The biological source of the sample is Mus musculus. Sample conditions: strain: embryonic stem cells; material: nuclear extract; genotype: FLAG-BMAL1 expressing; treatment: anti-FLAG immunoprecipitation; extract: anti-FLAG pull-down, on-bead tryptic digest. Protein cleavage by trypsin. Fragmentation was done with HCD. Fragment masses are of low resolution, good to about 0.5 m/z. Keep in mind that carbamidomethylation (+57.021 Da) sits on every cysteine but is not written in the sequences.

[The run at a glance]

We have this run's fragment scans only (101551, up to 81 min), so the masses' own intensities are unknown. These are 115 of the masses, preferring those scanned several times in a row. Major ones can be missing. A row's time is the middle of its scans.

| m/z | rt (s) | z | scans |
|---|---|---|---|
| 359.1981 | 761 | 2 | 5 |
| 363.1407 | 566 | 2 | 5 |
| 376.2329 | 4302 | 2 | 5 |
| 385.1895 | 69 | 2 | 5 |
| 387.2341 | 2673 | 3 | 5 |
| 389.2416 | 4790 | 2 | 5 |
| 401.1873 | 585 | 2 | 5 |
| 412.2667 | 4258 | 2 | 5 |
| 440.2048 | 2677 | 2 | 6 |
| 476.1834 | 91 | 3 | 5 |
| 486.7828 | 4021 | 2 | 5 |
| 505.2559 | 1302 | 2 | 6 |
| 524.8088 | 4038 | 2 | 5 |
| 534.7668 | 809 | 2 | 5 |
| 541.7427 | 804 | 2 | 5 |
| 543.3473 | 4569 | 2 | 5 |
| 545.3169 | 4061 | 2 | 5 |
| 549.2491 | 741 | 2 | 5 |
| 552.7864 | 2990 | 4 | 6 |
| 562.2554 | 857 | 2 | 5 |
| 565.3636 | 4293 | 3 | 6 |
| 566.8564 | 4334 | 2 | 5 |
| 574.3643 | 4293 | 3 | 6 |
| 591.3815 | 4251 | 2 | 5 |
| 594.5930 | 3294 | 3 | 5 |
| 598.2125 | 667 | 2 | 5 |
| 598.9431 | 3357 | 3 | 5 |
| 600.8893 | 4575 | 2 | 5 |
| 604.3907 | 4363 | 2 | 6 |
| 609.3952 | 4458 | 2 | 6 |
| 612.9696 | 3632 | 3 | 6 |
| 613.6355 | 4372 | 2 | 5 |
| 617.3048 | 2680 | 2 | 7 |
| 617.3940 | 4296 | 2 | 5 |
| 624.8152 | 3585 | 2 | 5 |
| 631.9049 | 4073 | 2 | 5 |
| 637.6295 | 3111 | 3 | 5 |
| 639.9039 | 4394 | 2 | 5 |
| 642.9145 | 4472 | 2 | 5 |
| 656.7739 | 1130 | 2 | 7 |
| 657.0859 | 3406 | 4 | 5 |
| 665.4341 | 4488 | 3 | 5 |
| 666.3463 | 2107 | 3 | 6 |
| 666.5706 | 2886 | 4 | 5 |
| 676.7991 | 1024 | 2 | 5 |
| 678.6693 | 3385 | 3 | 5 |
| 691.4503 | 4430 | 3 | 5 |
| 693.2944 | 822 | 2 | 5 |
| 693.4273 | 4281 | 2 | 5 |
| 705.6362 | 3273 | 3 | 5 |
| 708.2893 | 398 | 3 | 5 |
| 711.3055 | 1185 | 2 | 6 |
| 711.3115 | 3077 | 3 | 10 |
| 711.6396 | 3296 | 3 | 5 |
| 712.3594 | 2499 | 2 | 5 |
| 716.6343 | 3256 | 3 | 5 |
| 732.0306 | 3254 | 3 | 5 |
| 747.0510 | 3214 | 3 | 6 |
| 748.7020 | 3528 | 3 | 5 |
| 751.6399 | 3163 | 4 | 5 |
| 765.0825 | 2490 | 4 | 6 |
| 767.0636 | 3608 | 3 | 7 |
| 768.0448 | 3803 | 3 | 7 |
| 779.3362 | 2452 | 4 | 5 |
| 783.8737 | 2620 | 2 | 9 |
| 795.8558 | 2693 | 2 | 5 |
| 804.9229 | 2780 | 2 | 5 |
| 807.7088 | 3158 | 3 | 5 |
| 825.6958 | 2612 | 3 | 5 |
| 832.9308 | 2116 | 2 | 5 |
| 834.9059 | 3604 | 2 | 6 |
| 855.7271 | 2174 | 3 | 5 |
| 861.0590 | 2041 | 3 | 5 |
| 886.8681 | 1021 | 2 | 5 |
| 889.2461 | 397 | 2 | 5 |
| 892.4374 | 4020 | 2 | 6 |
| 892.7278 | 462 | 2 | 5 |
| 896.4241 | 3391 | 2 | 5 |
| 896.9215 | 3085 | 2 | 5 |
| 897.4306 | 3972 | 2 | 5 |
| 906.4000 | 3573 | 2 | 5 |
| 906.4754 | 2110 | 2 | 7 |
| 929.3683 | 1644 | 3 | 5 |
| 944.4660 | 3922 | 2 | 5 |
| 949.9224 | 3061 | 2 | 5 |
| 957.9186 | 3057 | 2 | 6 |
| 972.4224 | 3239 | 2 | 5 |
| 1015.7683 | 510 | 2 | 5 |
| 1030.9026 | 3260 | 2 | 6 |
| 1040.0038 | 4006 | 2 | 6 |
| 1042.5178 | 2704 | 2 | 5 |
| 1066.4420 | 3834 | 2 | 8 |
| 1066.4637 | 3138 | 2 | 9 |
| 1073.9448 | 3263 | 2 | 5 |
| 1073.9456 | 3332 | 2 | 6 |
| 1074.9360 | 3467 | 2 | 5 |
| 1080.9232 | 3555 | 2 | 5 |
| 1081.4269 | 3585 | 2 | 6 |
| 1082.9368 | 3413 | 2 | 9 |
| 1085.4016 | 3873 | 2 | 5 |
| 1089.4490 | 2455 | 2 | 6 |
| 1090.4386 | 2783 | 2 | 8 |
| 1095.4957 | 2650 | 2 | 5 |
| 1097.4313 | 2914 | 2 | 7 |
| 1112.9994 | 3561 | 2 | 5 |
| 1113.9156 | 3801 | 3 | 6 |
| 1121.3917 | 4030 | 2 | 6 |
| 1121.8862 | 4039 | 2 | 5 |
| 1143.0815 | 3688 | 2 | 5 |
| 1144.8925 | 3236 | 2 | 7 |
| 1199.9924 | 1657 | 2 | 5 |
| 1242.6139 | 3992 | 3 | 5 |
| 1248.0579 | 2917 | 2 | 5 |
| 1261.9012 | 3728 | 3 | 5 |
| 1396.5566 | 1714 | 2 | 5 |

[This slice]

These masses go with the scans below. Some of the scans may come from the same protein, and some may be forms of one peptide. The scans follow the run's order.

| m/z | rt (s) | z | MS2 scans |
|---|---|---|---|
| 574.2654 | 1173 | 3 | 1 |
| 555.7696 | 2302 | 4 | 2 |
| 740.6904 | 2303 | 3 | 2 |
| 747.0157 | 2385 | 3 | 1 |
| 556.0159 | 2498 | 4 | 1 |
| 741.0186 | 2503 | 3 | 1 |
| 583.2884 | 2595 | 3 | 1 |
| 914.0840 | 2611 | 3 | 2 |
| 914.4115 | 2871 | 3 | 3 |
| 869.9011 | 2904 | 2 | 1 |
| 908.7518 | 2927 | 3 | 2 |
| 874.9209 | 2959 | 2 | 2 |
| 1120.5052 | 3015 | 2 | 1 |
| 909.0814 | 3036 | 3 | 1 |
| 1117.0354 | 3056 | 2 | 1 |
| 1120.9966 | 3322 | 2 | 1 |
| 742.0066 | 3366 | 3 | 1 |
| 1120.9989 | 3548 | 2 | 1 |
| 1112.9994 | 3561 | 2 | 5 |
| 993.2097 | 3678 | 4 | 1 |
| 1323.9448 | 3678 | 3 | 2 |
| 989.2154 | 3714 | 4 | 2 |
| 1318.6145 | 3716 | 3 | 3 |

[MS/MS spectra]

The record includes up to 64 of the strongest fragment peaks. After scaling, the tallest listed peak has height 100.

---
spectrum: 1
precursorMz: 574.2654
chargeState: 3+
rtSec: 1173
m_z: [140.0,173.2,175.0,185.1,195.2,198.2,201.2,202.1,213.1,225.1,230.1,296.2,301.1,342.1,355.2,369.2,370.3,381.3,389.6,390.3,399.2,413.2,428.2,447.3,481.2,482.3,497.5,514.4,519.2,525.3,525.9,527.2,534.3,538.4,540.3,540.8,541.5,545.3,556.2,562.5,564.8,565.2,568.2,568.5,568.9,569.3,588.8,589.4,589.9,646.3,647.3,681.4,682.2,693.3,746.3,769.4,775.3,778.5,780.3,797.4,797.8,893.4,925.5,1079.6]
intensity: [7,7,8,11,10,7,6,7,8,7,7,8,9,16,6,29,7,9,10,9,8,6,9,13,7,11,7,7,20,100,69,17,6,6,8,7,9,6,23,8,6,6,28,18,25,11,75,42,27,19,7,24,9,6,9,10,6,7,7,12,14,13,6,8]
Candidate peptides:
1. QTEADPSVDMKEQSR | firm
Peak identities:
175.0: y_1
202.1: a_2
213.1: b_2-NH3
230.1: b_2
342.1: b_3-NH3
389.6: y_6++
390.3: y_3
413.2: b_4-NH3
447.3: y_7++
519.2: y_4
525.9: y_14-H2O+++
527.2: b_5-H2O
540.3: y_9++
545.3: b_5
568.5: parent-H2O+++
588.8: y_10++
646.3: y_11++
746.3: y_13++
778.5: y_6
893.4: y_7
1079.6: y_9

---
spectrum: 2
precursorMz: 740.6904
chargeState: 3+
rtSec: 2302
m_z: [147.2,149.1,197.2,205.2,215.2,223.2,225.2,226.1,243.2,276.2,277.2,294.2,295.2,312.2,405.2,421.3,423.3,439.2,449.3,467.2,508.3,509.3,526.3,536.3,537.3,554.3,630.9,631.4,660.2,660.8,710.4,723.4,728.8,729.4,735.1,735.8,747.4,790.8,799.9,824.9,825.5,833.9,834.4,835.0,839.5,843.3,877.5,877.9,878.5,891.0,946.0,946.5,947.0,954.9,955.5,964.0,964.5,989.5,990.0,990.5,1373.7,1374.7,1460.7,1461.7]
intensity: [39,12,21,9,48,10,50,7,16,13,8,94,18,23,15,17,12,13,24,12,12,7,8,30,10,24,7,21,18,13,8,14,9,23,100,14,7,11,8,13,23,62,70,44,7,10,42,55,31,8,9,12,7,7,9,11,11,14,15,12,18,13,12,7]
Candidate peptides:
1. ELSHSPPRENSFESSLEFK | firm
Peak identities:
147.2: y_1
215.2: a_2
225.2: b_2-H2O
243.2: b_2
276.2: y_2-H2O
294.2: y_2
312.2: b_3-H2O or y_5++
405.2: y_3-H2O
423.3: y_3
439.2: a_4
449.3: b_4-H2O
467.2: b_4
508.3: b_9-H2O++
526.3: a_5
536.3: y_4
554.3: b_5
660.2: y_17+++
710.4: y_6
735.1: parent-H2O+++
824.9: y_14-H2O++
833.9: y_14++
839.5: y_7
843.3: b_15++
877.5: y_15++
946.0: y_16++
954.9: b_17-H2O++
964.0: b_17++
989.5: y_17++

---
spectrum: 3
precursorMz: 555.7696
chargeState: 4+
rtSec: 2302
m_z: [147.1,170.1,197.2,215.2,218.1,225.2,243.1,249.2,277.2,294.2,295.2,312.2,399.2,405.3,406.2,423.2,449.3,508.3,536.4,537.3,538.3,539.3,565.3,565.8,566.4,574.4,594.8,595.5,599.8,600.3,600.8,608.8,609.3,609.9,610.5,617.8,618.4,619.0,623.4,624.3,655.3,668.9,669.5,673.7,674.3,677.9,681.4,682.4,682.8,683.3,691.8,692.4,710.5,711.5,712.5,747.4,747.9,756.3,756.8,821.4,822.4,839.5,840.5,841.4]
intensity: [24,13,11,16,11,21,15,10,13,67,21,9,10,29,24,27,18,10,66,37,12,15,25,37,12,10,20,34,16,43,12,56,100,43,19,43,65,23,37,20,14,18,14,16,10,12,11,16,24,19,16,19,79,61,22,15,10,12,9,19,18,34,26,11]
Same neutral mass as scan 2, at another charge and at about the same time. Shared peaks include that scan's b_2, y_1, y_2, y_3, y_4, y_6 and y_7.
Candidate peptides:
1. ELSHSPPRENSFESSLEFK | firm
Peak identities:
147.1: y_1
215.2: a_2
243.1: b_2
277.2: y_2-NH3
294.2: y_2
312.2: b_3-H2O or y_5++
405.3: y_3-H2O
423.2: y_3
449.3: b_4-H2O
536.4: y_4
574.4: b_10++
600.3: b_16+++
608.8: b_11-H2O++
617.8: b_11++
623.4: y_5
710.5: y_6
821.4: y_7-H2O
839.5: y_7

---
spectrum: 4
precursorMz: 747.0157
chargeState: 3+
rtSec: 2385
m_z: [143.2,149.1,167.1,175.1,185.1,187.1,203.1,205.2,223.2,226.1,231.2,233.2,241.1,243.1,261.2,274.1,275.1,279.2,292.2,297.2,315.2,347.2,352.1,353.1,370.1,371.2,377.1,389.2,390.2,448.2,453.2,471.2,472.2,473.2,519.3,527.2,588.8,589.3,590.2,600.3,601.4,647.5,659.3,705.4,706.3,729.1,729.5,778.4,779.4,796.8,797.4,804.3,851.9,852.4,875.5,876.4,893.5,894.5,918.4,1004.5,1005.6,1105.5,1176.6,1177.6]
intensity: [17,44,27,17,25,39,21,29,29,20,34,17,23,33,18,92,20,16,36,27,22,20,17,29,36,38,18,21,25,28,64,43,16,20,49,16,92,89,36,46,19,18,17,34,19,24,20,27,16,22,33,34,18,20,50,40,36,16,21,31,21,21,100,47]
Against scan 1, the neutral mass is about 518.25 Da heavier. Shared peaks include scan 1's y_1, y_3, y_6, y_7 and y_10++.
Candidate peptides:
1. GSFLNQTEADPSVDMKEQSR | good
Peak identities:
175.1: y_1
292.2: b_3
390.2: y_3
519.3: y_4 or b_5
588.8: y_10++
778.4: y_6
779.4: y_6 13C
796.8: y_14++ or b_15++
893.5: y_7
894.5: y_7 13C
918.4: y_16++
1176.6: y_10
1177.6: y_10 13C

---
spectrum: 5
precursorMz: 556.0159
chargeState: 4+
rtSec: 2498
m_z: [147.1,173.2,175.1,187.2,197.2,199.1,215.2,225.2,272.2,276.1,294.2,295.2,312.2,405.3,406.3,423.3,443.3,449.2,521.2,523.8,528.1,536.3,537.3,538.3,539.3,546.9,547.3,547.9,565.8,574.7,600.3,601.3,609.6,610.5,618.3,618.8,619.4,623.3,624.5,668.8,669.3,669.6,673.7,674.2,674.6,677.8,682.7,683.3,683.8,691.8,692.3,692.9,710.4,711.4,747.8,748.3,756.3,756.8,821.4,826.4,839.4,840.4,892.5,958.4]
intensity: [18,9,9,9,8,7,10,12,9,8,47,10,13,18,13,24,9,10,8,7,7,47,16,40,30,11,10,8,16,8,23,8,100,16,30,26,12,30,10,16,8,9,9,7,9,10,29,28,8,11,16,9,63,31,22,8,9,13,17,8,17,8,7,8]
Compared with scan 2, the neutral mass is about 0.99 Da heavier. Recurring here: that scan's y_1, y_2, y_3, y_4, y_6 and y_7.
Candidate peptides:
1. ELSHSPPREN(deam)SFESSLEFK | good
Peak identities:
147.1: y_1
215.2: a_2
225.2: b_2-H2O
276.1: y_2-H2O
294.2: y_2
312.2: b_3-H2O or y_5++
423.3: y_3
449.2: b_4-H2O
536.3: y_4
565.8: b_10-H2O++
574.7: b_10++
609.6: b_11-H2O++
618.3: b_11++
623.3: y_5
624.5: y_5 13C
691.8: b_12++
710.4: y_6
711.4: y_6 13C
748.3: b_7
756.8: b_13++
821.4: y_7-H2O
839.4: y_7
840.4: y_7 13C

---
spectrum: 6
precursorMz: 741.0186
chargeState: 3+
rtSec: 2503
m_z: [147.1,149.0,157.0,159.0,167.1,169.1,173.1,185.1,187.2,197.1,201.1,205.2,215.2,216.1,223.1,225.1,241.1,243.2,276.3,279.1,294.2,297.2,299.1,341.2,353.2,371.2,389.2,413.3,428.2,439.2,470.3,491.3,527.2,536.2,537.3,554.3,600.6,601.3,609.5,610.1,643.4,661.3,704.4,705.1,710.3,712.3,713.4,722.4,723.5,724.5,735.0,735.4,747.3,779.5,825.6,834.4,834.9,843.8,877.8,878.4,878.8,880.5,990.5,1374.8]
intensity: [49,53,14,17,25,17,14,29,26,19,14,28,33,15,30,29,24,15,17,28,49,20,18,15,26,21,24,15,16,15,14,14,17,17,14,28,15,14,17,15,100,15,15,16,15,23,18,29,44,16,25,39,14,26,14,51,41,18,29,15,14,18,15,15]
Same neutral mass as scan 5, at another charge and at about the same time. Recurring here: that scan's y_1, y_2, y_4 and y_6.
Candidate peptides:
1. ELSHSPPREN(deam)SFESSLEFK | fair
Peak identities:
147.1: y_1
215.2: a_2
243.2: b_2
276.3: y_2-H2O
294.2: y_2
439.2: a_4
536.2: y_4
554.3: b_5
600.6: b_16+++
609.5: b_11-H2O++
643.4: b_17+++
710.3: y_6
735.4: parent-H2O+++
747.3: b_13-H2O++
825.6: y_14-H2O++
834.4: y_14++
843.8: b_15++
877.8: y_15++
990.5: y_17++

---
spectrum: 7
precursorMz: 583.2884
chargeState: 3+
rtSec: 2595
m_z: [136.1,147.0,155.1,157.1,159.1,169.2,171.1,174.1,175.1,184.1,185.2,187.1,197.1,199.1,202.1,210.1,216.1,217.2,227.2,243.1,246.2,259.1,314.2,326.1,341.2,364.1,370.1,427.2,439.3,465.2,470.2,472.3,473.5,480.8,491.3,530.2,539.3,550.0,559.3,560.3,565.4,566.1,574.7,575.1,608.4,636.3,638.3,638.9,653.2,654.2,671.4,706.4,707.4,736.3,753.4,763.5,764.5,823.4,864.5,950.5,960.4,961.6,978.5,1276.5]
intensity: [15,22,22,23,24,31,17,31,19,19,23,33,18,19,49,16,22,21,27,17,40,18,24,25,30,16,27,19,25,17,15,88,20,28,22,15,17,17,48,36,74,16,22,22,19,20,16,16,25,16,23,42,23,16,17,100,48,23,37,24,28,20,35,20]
Candidate peptides:
1. NSGPVSEVNTGFSPEVK | firm
Peak identities:
147.0: y_1
174.1: a_2
184.1: b_2-H2O
202.1: b_2
246.2: y_2
259.1: b_3
472.3: y_4
473.5: y_4 13C
480.8: y_9-H2O++
539.3: y_10++
559.3: y_5
671.4: b_7
706.4: y_6
707.4: y_6 13C
753.4: b_8-NH3
763.5: y_7
764.5: y_7 13C
864.5: y_8
978.5: y_9

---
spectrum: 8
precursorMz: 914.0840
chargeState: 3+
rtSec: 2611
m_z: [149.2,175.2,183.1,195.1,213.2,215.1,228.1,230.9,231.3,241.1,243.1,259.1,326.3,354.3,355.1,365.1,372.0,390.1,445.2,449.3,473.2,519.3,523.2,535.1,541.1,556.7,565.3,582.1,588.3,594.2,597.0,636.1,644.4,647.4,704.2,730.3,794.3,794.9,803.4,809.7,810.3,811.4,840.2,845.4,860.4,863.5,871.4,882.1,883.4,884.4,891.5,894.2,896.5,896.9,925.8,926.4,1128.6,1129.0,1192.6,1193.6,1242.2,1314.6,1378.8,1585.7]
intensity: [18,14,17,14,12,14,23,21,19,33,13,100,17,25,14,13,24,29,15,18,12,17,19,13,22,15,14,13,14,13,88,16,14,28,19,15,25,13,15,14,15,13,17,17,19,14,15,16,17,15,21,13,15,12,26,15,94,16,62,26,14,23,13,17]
Relative to scan 1, the neutral mass is about 1019.46 Da heavier. Shared peaks include scan 1's y_1, y_3 and y_4.
Candidate peptides:
1. EELNGSFLNQTEADPSVDM(ox)KEQSR | good
Peak identities:
175.2: y_1
241.1: b_2-H2O
259.1: b_2
390.1: y_3
519.3: y_4
597.0: y_10++
647.4: y_5
794.3: y_6
871.4: y_23+++
925.8: y_16++
1192.6: y_10
1193.6: y_10 13C

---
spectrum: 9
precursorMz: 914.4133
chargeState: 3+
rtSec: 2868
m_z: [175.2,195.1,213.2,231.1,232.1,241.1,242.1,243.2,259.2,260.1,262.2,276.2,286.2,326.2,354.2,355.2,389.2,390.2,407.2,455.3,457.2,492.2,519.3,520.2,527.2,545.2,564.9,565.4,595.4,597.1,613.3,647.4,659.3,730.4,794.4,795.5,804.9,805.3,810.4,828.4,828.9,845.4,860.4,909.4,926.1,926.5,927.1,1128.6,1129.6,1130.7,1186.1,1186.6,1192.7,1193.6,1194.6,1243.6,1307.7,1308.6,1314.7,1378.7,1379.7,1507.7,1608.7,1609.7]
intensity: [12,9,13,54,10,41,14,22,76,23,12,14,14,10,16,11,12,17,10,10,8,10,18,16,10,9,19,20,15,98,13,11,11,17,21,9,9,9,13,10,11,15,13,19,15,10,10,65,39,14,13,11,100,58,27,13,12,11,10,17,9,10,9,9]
Relative to scan 8, the neutral mass is about 0.99 Da heavier. Recurring here: scan 8's y_1, y_3, y_4, y_5, y_6, y_10, y_10++ and y_16++.
Candidate peptides:
1. EELN(deam)GSFLNQTEADPSVDM(ox)KEQSR | fair
2. EELNGSFLN(deam)QTEADPSVDM(ox)KEQSR | speculative
3. EELNGSFLNQ(deam)TEADPSVDM(ox)KEQSR | speculative
These differ only in where the modification sits.
Peak identities for the leading candidate:
175.2: y_1
231.1: a_2
241.1: b_2-H2O
259.2: b_2
262.2: y_2
354.2: b_3-H2O
390.2: y_3
455.3: y_7++
519.3: y_4
527.2: b_5-NH3
597.1: y_10++
613.3: b_6-H2O
647.4: y_5
794.4: y_6
795.5: y_6 13C
805.3: y_14++
909.4: y_7
926.1: y_16++
1192.7: y_10
1193.6: y_10 13C
1307.7: y_11
1308.6: y_11 13C
1378.7: y_12
1379.7: y_12 13C
1507.7: y_13
1608.7: y_14
1609.7: y_14 13C

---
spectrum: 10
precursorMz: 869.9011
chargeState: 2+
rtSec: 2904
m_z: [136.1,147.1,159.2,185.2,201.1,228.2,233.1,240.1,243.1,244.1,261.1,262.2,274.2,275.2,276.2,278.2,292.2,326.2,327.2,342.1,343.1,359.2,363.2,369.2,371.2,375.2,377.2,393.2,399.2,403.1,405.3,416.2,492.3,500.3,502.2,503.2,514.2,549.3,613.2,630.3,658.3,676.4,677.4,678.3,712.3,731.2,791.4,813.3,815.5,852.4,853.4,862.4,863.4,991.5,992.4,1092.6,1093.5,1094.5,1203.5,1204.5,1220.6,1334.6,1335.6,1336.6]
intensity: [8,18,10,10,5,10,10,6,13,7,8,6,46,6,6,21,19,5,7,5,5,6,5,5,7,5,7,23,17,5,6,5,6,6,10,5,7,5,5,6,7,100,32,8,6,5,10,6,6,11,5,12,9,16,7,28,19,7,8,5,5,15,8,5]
Against scan 4, the neutral mass is about 500.24 Da lighter. Shared peaks include that scan's b_3. Shifted by that mass: scan 4's y_6 to 278.2 (y_2 here), y_7 to 393.2 (y_3 here), y_10 to 676.4 (y_6 here).
Candidate peptides:
1. GSFLNQTEADPSVDMK | firm
Peak identities:
147.1: y_1
274.2: b_3-H2O
278.2: y_2
292.2: b_3
375.2: y_3-H2O
377.2: a_4
393.2: y_3
405.3: b_4
492.3: y_4
502.2: b_5-NH3
630.3: b_6-NH3
658.3: y_6-H2O
676.4: y_6
677.4: y_6 13C
791.4: y_7
862.4: y_8
991.5: y_9
992.4: y_9 13C
1092.6: y_10
1093.5: y_10 13C
1203.5: y_11-NH3
1204.5: y_11-NH3 13C
1220.6: y_11
1334.6: y_12
1335.6: y_12 13C

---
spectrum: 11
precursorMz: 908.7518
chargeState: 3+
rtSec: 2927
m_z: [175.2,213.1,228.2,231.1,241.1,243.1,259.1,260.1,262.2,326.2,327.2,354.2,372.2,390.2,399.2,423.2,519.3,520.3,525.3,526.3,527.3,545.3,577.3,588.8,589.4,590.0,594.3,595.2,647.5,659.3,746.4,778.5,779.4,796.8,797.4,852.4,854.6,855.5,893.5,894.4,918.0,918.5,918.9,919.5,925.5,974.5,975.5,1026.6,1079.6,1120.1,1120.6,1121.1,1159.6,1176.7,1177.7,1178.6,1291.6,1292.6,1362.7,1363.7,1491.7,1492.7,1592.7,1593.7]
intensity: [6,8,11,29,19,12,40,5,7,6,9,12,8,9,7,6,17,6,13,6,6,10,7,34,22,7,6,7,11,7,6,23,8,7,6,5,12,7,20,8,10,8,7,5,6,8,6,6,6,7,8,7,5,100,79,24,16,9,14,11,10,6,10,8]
Relative to scan 8, the neutral mass is about 16.00 Da lighter. The peaks in common include that scan's b_2, y_1, y_3, y_4 and y_5. Shifted by that mass, divided by the ion's charge: scan 8's y_6 to 778.5, y_10 to 1176.7, y_10++ to 588.8, y_16++ to 918.0.
Candidate peptides:
1. EELNGSFLNQTEADPSVDMKEQSR | firm
Peak identities:
175.2: y_1
231.1: a_2
241.1: b_2-H2O
259.1: b_2
262.2: y_2
354.2: b_3-H2O
390.2: y_3
519.3: y_4
520.3: y_4 13C
525.3: b_5-H2O
588.8: y_10++
647.5: y_5
746.4: y_13++
778.5: y_6
779.4: y_6 13C
796.8: y_14++
893.5: y_7
894.4: y_7 13C
918.0: y_16++
1079.6: y_9
1120.1: y_20++
1176.7: y_10
1177.7: y_10 13C
1291.6: y_11
1292.6: y_11 13C
1362.7: y_12 or b_12
1491.7: y_13
1492.7: y_13 13C
1592.7: y_14
1593.7: y_14 13C

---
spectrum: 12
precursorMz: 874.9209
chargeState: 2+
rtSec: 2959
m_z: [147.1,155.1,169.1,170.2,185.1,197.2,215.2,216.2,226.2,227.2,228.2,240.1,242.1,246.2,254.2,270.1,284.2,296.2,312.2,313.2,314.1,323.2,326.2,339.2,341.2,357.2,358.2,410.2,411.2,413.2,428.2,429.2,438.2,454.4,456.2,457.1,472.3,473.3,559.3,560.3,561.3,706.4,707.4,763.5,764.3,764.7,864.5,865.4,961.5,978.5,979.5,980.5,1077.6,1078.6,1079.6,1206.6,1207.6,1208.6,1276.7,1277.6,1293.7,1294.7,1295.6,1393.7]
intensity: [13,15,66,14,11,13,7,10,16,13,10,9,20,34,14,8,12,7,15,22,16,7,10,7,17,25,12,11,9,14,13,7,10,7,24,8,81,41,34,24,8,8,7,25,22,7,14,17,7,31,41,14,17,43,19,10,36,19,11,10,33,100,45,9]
Compared with scan 7, this peptide measures about 0.98 Da heavier. Recurring here: scan 7's y_1, y_2, y_4, y_5, y_6, y_7, y_8 and y_9.
Candidate peptides:
1. N(deam)SGPVSEVNTGFSPEVK | tentative
2. NSGPVSEVN(deam)TGFSPEVK | tentative
These differ only in where the modification sits.
Peak identities for the leading candidate:
147.1: y_1
185.1: b_2-H2O
242.1: b_3-H2O
246.2: y_2
339.2: b_4-H2O
357.2: b_4 or y_3-H2O
428.2: a_5
438.2: b_5-H2O
454.4: y_4-H2O
456.2: b_5
457.1: b_5 13C
472.3: y_4
559.3: y_5
706.4: y_6
763.5: y_7
864.5: y_8
961.5: y_9-NH3
978.5: y_9
1077.6: y_10
1206.6: y_11
1276.7: y_12-NH3
1293.7: y_12

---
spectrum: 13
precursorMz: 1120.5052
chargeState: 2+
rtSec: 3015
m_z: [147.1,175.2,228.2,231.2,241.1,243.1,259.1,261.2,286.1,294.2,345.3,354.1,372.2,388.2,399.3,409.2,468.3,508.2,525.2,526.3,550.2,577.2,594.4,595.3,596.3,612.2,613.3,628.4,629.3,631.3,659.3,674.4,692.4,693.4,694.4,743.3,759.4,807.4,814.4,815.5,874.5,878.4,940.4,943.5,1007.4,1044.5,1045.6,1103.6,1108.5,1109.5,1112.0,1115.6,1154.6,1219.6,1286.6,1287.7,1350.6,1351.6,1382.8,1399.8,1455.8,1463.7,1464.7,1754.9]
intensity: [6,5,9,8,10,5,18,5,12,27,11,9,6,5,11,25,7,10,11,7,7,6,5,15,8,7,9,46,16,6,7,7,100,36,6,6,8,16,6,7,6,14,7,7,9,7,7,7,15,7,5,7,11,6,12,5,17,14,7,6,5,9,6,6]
Compared with scan 8, the neutral mass is about 500.23 Da lighter. Recurring here: that scan's b_2. Moved by the same mass: scan 8's y_5 to 147.1 (y_1 here), y_6 to 294.2 (y_2 here), y_10 to 692.4 (y_6 here).
Candidate peptides:
1. EELNGSFLNQTEADPSVDM(ox)K | firm
Peak identities:
147.1: y_1
231.2: a_2
241.1: b_2-H2O
259.1: b_2
294.2: y_2
354.1: b_3-H2O
372.2: b_3
409.2: y_3
468.3: b_4-H2O
508.2: y_4
525.2: b_5-H2O
577.2: y_5-H2O
595.3: y_5
612.2: b_6-H2O
613.3: b_6-NH3
674.4: y_6-H2O
692.4: y_6
693.4: y_6 13C
759.4: b_7-H2O
807.4: y_7
878.4: y_8
1007.4: y_9
1108.5: y_10
1109.5: y_10 13C
1115.6: b_10-NH3
1219.6: y_11-NH3
1350.6: y_12
1351.6: y_12 13C
1463.7: y_13
1464.7: y_13 13C
1754.9: y_16

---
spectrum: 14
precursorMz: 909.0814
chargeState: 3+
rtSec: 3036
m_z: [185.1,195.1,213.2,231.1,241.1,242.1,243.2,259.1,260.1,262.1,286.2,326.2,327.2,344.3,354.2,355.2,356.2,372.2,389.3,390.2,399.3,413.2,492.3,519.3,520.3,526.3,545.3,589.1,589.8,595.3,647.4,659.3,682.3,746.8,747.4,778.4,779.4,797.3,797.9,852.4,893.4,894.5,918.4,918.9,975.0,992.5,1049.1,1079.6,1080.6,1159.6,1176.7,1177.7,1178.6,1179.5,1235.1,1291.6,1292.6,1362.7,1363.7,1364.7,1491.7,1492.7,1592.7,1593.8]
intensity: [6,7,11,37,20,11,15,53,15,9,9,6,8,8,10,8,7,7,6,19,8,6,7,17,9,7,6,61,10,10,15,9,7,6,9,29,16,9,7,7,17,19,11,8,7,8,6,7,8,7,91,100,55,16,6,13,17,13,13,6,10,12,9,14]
Candidate peptides:
1. EELNGSFLN(deam)QTEADPSVDMKEQSR | speculative
2. EELNGSFLNQ(deam)TEADPSVDMKEQSR | speculative
3. EELN(deam)GSFLNQTEADPSVDMKEQSR | speculative
These differ only in where the modification sits.
Peak identities for the leading candidate:
231.1: a_2
241.1: b_2-H2O
259.1: b_2
262.1: y_2
344.3: a_3
354.2: b_3-H2O
390.2: y_3
519.3: y_4
526.3: b_5-NH3
589.1: y_10++
647.4: y_5
747.4: y_20+++
778.4: y_6
779.4: y_6 13C
797.3: y_14++
893.4: y_7
918.4: y_16++
992.5: y_8
1079.6: y_9
1176.7: y_10
1177.7: y_21++
1291.6: y_11
1362.7: y_12
1491.7: y_13
1592.7: y_14

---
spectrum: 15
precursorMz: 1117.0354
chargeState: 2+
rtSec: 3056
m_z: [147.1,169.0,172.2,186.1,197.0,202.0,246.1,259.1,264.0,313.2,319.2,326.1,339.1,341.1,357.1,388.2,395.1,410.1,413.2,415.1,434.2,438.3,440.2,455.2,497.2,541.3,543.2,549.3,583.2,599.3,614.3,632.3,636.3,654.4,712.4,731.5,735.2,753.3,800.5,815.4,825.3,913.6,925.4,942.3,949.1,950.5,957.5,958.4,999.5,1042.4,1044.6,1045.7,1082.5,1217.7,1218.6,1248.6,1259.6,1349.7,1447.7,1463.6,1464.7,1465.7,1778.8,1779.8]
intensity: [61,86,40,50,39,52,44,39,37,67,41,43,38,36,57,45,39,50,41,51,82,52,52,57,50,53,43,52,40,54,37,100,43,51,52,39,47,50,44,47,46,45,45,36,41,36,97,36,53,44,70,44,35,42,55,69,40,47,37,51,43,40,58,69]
Relative to scan 7, the neutral mass is about 485.21 Da heavier. Recurring here: scan 7's b_2 and b_3. Moved by the same mass: scan 7's y_1 to 632.3 (y_5 here), y_2 to 731.5 (y_6 here), y_4 to 957.5 (y_8 here), y_5 to 1044.6 (y_9 here), y_7 to 1248.6 (y_11 here).
Candidate peptides:
1. NSGPVSEVNTGFSPEVKEELN | firm
Peak identities:
202.0: b_2
246.1: y_2
259.1: b_3
339.1: b_4-NH3
455.2: b_5
632.3: y_5
731.5: y_6
753.3: b_8-NH3
957.5: y_8
958.4: y_8 13C
1042.4: b_11
1044.6: y_9
1045.7: y_9 13C
1248.6: y_11
1349.7: y_12
1463.6: y_13
1464.7: y_13 13C
1778.8: y_16
1779.8: y_16 13C

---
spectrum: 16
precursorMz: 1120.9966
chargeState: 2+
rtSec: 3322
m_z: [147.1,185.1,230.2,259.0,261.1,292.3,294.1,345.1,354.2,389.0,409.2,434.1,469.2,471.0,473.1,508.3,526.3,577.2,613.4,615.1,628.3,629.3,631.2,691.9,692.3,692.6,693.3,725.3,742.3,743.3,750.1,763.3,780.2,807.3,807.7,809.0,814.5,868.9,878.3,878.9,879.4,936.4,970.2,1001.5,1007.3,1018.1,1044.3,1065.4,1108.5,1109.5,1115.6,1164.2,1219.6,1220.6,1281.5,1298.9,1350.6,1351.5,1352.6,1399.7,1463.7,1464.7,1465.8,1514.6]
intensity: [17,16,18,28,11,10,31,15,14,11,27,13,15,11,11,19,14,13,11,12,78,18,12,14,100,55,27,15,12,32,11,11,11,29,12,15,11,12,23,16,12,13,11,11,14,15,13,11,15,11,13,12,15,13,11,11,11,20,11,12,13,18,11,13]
Against scan 13, the neutral mass is about 0.98 Da heavier. Shared peaks include that scan's y_4, y_6, y_7, y_8, y_9, y_10, y_12 and y_13.
Candidate peptides:
1. EELN(deam)GSFLNQTEADPSVDM(ox)K | firm
Peak identities:
147.1: y_1
259.0: b_2
294.1: y_2
354.2: b_3-H2O
409.2: y_3
469.2: b_4-H2O
508.3: y_4
577.2: y_5-H2O
631.2: b_6
692.3: y_6
807.3: y_7
878.3: y_8
1007.3: y_9
1108.5: y_10
1109.5: y_10 13C
1350.6: y_12
1463.7: y_13

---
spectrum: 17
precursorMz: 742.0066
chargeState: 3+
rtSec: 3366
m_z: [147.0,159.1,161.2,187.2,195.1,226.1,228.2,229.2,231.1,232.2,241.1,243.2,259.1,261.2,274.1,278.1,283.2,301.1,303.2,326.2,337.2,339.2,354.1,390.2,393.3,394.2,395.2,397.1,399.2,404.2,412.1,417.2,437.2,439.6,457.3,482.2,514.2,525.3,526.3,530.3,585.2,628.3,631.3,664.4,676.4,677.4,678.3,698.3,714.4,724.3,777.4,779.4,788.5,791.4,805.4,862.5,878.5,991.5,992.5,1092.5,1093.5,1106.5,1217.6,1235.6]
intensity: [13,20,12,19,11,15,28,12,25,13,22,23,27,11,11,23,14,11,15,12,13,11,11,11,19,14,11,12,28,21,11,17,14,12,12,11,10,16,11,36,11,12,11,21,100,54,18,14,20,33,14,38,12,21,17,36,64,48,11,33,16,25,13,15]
Compared with scan 13, the neutral mass is about 16.00 Da lighter. Recurring here: that scan's b_2 and y_1. Shifted by that mass: scan 13's y_2 to 278.1, y_3 to 393.3, y_6 to 676.4, y_7 to 791.4, y_8 to 862.5.
Candidate peptides:
1. EELNGSFLNQTEADPSVDMK | firm
Peak identities:
147.0: y_1
231.1: a_2
241.1: b_2-H2O
259.1: b_2
261.2: y_2-NH3
278.1: y_2
393.3: y_3
525.3: b_5-H2O
676.4: y_6
677.4: y_6 13C
724.3: y_13++
777.4: b_7
791.4: y_7
862.5: y_8
991.5: y_9
992.5: y_9 13C
1092.5: y_10
1093.5: y_10 13C

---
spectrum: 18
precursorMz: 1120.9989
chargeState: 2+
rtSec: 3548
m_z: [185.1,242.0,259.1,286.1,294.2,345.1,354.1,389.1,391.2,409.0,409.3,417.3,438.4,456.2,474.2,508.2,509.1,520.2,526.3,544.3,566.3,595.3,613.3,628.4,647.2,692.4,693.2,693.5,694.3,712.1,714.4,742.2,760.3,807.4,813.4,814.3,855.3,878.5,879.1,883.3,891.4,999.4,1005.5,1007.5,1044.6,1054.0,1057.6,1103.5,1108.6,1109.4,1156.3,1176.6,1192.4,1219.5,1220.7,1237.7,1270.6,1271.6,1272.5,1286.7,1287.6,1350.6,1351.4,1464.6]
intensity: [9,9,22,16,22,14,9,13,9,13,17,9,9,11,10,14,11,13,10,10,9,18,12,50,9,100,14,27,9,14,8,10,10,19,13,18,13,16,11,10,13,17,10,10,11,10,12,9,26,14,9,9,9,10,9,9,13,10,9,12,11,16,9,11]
Same precursor as scan 16, but 4 min later. The peaks in common include that scan's y_2, y_3, y_4, y_6, y_7, y_9, y_10 and y_12.
Candidate peptides:
1. EELN(deam)GSFLNQTEADPSVDM(ox)K | good
Peak identities:
259.1: b_2
294.2: y_2
354.1: b_3-H2O
409.3: y_3
508.2: y_4
526.3: b_5-H2O
544.3: b_5
595.3: y_5
613.3: b_6-H2O
692.4: y_6
760.3: b_7-H2O
807.4: y_7
891.4: b_8
1005.5: b_9
1007.5: y_9
1108.6: y_10
1109.4: y_10 13C
1219.5: y_11-NH3
1220.7: y_11-NH3 13C
1350.6: y_12
1351.4: y_12 13C

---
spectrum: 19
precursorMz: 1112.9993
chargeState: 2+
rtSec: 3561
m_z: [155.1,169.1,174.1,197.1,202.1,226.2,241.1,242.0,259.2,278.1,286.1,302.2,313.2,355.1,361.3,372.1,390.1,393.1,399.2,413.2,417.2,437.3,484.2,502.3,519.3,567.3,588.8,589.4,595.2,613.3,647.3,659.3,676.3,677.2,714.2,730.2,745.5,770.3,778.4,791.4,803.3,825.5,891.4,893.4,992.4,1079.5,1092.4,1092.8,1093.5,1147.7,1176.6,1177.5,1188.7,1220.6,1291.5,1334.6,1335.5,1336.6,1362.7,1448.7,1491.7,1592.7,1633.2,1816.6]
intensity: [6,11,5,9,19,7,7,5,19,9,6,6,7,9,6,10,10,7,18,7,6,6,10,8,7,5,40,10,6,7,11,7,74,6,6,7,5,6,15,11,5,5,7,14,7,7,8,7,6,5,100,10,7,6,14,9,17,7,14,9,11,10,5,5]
Relative to scan 17, this peptide measures about 0.99 Da heavier. Shared peaks include that scan's b_2, y_2, y_3, y_6, y_7 and y_10.
Candidate peptides:
1. EELN(deam)GSFLNQTEADPSVDMK | good
Peak identities:
241.1: b_2-H2O
259.2: b_2
278.1: y_2
372.1: b_3
393.1: y_3
613.3: b_6-H2O
676.3: y_6
677.2: y_6 13C
778.4: b_7
791.4: y_7
891.4: b_8
1092.4: y_10
1220.6: y_11
1334.6: y_12
1335.5: a_12

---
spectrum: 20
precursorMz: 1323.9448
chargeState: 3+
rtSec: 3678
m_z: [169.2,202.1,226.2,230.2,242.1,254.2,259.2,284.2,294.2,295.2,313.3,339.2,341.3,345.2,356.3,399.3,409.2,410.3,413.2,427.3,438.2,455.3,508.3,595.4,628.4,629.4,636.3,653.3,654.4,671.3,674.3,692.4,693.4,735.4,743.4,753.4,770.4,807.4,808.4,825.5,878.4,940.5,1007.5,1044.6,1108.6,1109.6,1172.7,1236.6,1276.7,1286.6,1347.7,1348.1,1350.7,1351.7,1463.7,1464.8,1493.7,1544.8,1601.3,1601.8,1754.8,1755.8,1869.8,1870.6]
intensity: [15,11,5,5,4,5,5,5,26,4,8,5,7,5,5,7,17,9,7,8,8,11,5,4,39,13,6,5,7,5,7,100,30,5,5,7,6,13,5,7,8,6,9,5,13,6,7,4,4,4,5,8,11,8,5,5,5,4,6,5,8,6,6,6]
Relative to scan 18, this peptide measures about 1728.83 Da heavier. Recurring here: that scan's y_3, y_4, y_5, y_6, y_7, y_9, y_10 and y_12.
Candidate peptides:
1. NSGPVSEVNTGFSPEVKEELN(deam)GSFLNQTEADPSVDM(ox)K | good
2. NSGPVSEVNTGFSPEVKEELNGSFLN(deam)QTEADPSVDM(ox)K | speculative
These differ only in where the modification sits.
Peak identities for the leading candidate:
202.1: b_2
242.1: b_3-NH3
259.2: b_3
294.2: y_2
339.2: b_4-NH3
356.3: b_4
409.2: y_3
427.3: a_5
438.2: b_5-NH3
455.3: b_5
508.3: y_4
595.4: y_5
653.3: b_7-H2O
654.4: b_7-NH3
671.3: b_7
674.3: y_6-H2O
692.4: y_6
693.4: y_6 13C
753.4: b_8-NH3
770.4: b_8
807.4: y_7
808.4: y_7 13C
878.4: y_8
1007.5: y_9
1108.6: y_10
1109.6: y_10 13C
1236.6: y_11
1276.7: b_13
1347.7: y_24++
1350.7: y_12
1351.7: y_12 13C
1463.7: y_13
1601.8: b_16
1754.8: y_16
1755.8: y_16 13C
1869.8: y_17
1870.6: y_17 13C

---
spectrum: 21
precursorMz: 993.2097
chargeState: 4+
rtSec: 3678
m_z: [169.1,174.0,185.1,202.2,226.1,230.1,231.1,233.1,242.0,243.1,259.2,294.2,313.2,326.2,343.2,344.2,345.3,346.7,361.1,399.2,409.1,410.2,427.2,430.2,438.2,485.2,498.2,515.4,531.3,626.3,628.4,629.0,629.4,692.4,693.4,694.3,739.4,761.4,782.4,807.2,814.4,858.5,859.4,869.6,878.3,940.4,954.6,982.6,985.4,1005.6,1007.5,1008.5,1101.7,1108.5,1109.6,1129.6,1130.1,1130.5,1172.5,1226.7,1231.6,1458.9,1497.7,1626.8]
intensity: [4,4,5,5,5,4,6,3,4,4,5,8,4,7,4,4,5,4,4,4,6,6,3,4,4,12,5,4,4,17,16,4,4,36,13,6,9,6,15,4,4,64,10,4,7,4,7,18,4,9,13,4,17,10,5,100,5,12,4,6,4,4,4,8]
The same neutral mass as scan 20, at another charge and at about the same time. Recurring here: scan 20's b_3, y_2, y_3, y_6, y_7, y_8, y_9 and y_10.
Candidate peptides:
1. NSGPVSEVNTGFSPEVKEELN(deam)GSFLNQTEADPSVDM(ox)K | fair
2. NSGPVSEVNTGFSPEVKEELNGSFLN(deam)QTEADPSVDM(ox)K | speculative
3. NSGPVSEVN(deam)TGFSPEVKEELNGSFLNQTEADPSVDM(ox)K | speculative
These differ only in where the modification sits.
Peak identities for the leading candidate:
174.0: a_2
185.1: b_2-NH3
202.2: b_2
231.1: a_3
242.0: b_3-NH3
259.2: b_3
294.2: y_2
346.7: y_6++
409.1: y_3
438.2: b_5-NH3
692.4: y_6
693.4: y_6 13C
807.2: y_7
878.3: y_8
1007.5: y_9
1008.5: y_9 13C
1108.5: y_10
1109.6: y_10 13C

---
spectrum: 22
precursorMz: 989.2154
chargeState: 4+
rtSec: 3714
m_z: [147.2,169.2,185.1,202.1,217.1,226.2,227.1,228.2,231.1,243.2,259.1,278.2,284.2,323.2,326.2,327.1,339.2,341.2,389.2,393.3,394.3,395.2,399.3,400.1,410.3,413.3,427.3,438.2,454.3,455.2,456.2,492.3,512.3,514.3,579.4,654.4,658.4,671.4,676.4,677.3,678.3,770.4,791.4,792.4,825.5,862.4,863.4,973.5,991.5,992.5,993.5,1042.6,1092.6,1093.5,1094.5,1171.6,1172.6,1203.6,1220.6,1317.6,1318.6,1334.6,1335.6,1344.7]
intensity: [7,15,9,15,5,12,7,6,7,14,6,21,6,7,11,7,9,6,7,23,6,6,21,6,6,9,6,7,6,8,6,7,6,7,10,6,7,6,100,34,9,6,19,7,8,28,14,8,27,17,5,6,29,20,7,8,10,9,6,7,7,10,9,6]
Candidate peptides:
1. NSGPVSEVNTGFSPEVKEELNGSFLNQTEADPSVDMK as its M+1 isotope | good
Peak identities:
147.2: y_1
185.1: b_2-NH3
202.1: b_2
231.1: a_3
259.1: b_3
278.2: y_2
393.3: y_3
394.3: y_3 13C
427.3: a_5
438.2: b_5-NH3
455.2: b_5
492.3: y_4
514.3: a_6
579.4: y_5
654.4: b_7-NH3
658.4: y_6-H2O
671.4: b_7
676.4: y_6
677.3: y_6 13C
770.4: b_8
791.4: y_7
792.4: y_7 13C
862.4: y_8
863.4: y_8 13C
973.5: y_9-H2O
991.5: y_9
992.5: y_9 13C
1092.6: y_10
1093.5: y_10 13C
1172.6: b_12-NH3
1203.6: y_11-NH3
1220.6: y_11
1317.6: y_12-NH3
1318.6: y_12-NH3 13C
1334.6: y_12
1335.6: y_12 13C

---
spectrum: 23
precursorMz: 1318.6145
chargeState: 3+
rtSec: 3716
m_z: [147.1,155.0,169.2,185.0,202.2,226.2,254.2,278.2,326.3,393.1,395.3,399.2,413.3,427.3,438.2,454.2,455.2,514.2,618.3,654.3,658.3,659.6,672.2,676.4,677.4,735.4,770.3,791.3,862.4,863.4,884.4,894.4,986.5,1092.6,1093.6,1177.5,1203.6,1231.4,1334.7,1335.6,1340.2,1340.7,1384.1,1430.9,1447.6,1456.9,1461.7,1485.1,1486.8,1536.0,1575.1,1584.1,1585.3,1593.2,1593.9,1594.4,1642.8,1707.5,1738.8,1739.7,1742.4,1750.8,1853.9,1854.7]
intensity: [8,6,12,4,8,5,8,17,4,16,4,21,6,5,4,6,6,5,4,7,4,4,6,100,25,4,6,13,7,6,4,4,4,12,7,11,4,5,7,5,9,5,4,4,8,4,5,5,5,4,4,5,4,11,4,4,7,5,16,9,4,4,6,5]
Against scan 20, the neutral mass is about 15.99 Da lighter. Shared peaks include that scan's b_2, b_5 and b_8. Shifted by that mass: that scan's y_2 to 278.2, y_3 to 393.1, y_6 to 676.4, y_7 to 791.3, y_8 to 862.4.
Candidate peptides:
1. NSGPVSEVNTGFSPEVKEELN(deam)GSFLNQTEADPSVDMK | firm
Peak identities:
147.1: y_1
185.0: b_2-NH3
202.2: b_2
278.2: y_2
393.1: y_3
438.2: b_5-NH3
455.2: b_5
514.2: a_6
654.3: b_7-NH3
658.3: y_6-H2O
676.4: y_6
677.4: y_6 13C
770.3: b_8
791.3: y_7
862.4: y_8
884.4: b_9
1092.6: y_10
1093.6: y_10 13C
1177.5: y_21++
1203.6: y_11-NH3
1334.7: y_12
1335.6: y_12 13C
1447.6: y_13
1456.9: y_26++
1485.1: y_27++
1536.0: y_28++
1593.2: y_29++
1738.8: y_16
1739.7: y_16 13C
1853.9: y_17
1854.7: y_17 13C

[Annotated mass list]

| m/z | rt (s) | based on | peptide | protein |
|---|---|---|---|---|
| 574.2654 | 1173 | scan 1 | QTEADPSVDMKEQSR | Srrm2 |
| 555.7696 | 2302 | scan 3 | ELSHSPPRENSFESSLEFK | Srrm2 |
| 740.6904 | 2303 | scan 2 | ELSHSPPRENSFESSLEFK | Srrm2 |
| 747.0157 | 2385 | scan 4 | GSFLNQTEADPSVDMKEQSR | Srrm2 |
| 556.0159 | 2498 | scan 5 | ELSHSPPREN(deam)SFESSLEFK | Srrm2 |
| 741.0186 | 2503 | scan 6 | ELSHSPPREN(deam)SFESSLEFK (uncertain) | Srrm2, if the peptide is right |
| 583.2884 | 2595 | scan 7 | NSGPVSEVNTGFSPEVK | Srrm2 |
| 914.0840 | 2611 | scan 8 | EELNGSFLNQTEADPSVDM(ox)KEQSR | Srrm2 |
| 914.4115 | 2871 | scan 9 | EELN(deam)GSFLNQTEADPSVDM(ox)KEQSR (site uncertain) | Srrm2 |
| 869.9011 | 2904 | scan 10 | GSFLNQTEADPSVDMK | Srrm2 |
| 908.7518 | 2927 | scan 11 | EELNGSFLNQTEADPSVDMKEQSR | Srrm2 |
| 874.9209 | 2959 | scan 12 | N(deam)SGPVSEVNTGFSPEVK (site uncertain) | Srrm2 |
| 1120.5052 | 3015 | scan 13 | EELNGSFLNQTEADPSVDM(ox)K | Srrm2 |
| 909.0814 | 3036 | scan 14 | EELNGSFLN(deam)QTEADPSVDMKEQSR (only a guess) | Srrm2, if the peptide is right |
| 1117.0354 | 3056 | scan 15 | NSGPVSEVNTGFSPEVKEELN | Srrm2 |
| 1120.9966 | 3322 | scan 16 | EELN(deam)GSFLNQTEADPSVDM(ox)K | Srrm2 |
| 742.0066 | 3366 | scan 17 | EELNGSFLNQTEADPSVDMK | Srrm2 |
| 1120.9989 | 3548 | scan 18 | EELN(deam)GSFLNQTEADPSVDM(ox)K | Srrm2 |
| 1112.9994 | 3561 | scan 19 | EELN(deam)GSFLNQTEADPSVDMK | Srrm2 |
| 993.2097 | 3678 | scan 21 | NSGPVSEVNTGFSPEVKEELN(deam)GSFLNQTEADPSVDM(ox)K (uncertain) | Srrm2, if the peptide is right |
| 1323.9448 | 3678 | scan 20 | NSGPVSEVNTGFSPEVKEELN(deam)GSFLNQTEADPSVDM(ox)K (site uncertain) | Srrm2 |
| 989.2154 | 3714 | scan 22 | NSGPVSEVNTGFSPEVKEELNGSFLNQTEADPSVDMK as its M+1 isotope | Srrm2 |
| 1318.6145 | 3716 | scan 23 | NSGPVSEVNTGFSPEVKEELN(deam)GSFLNQTEADPSVDMK | Srrm2 |

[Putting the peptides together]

- Scans 1, 2, 3, 4, 5, 7, 8, 9, 10, 11, 12, 13, 15, 16, 17, 18, 19, 20, 22 and 23: 9 peptides of Serine/arginine repetitive matrix protein 2 (Srrm2, Q8BTI8). These scans cover residues 1274-1333 of its 2703 residues. Scans 6, 14 and 21 may belong here too.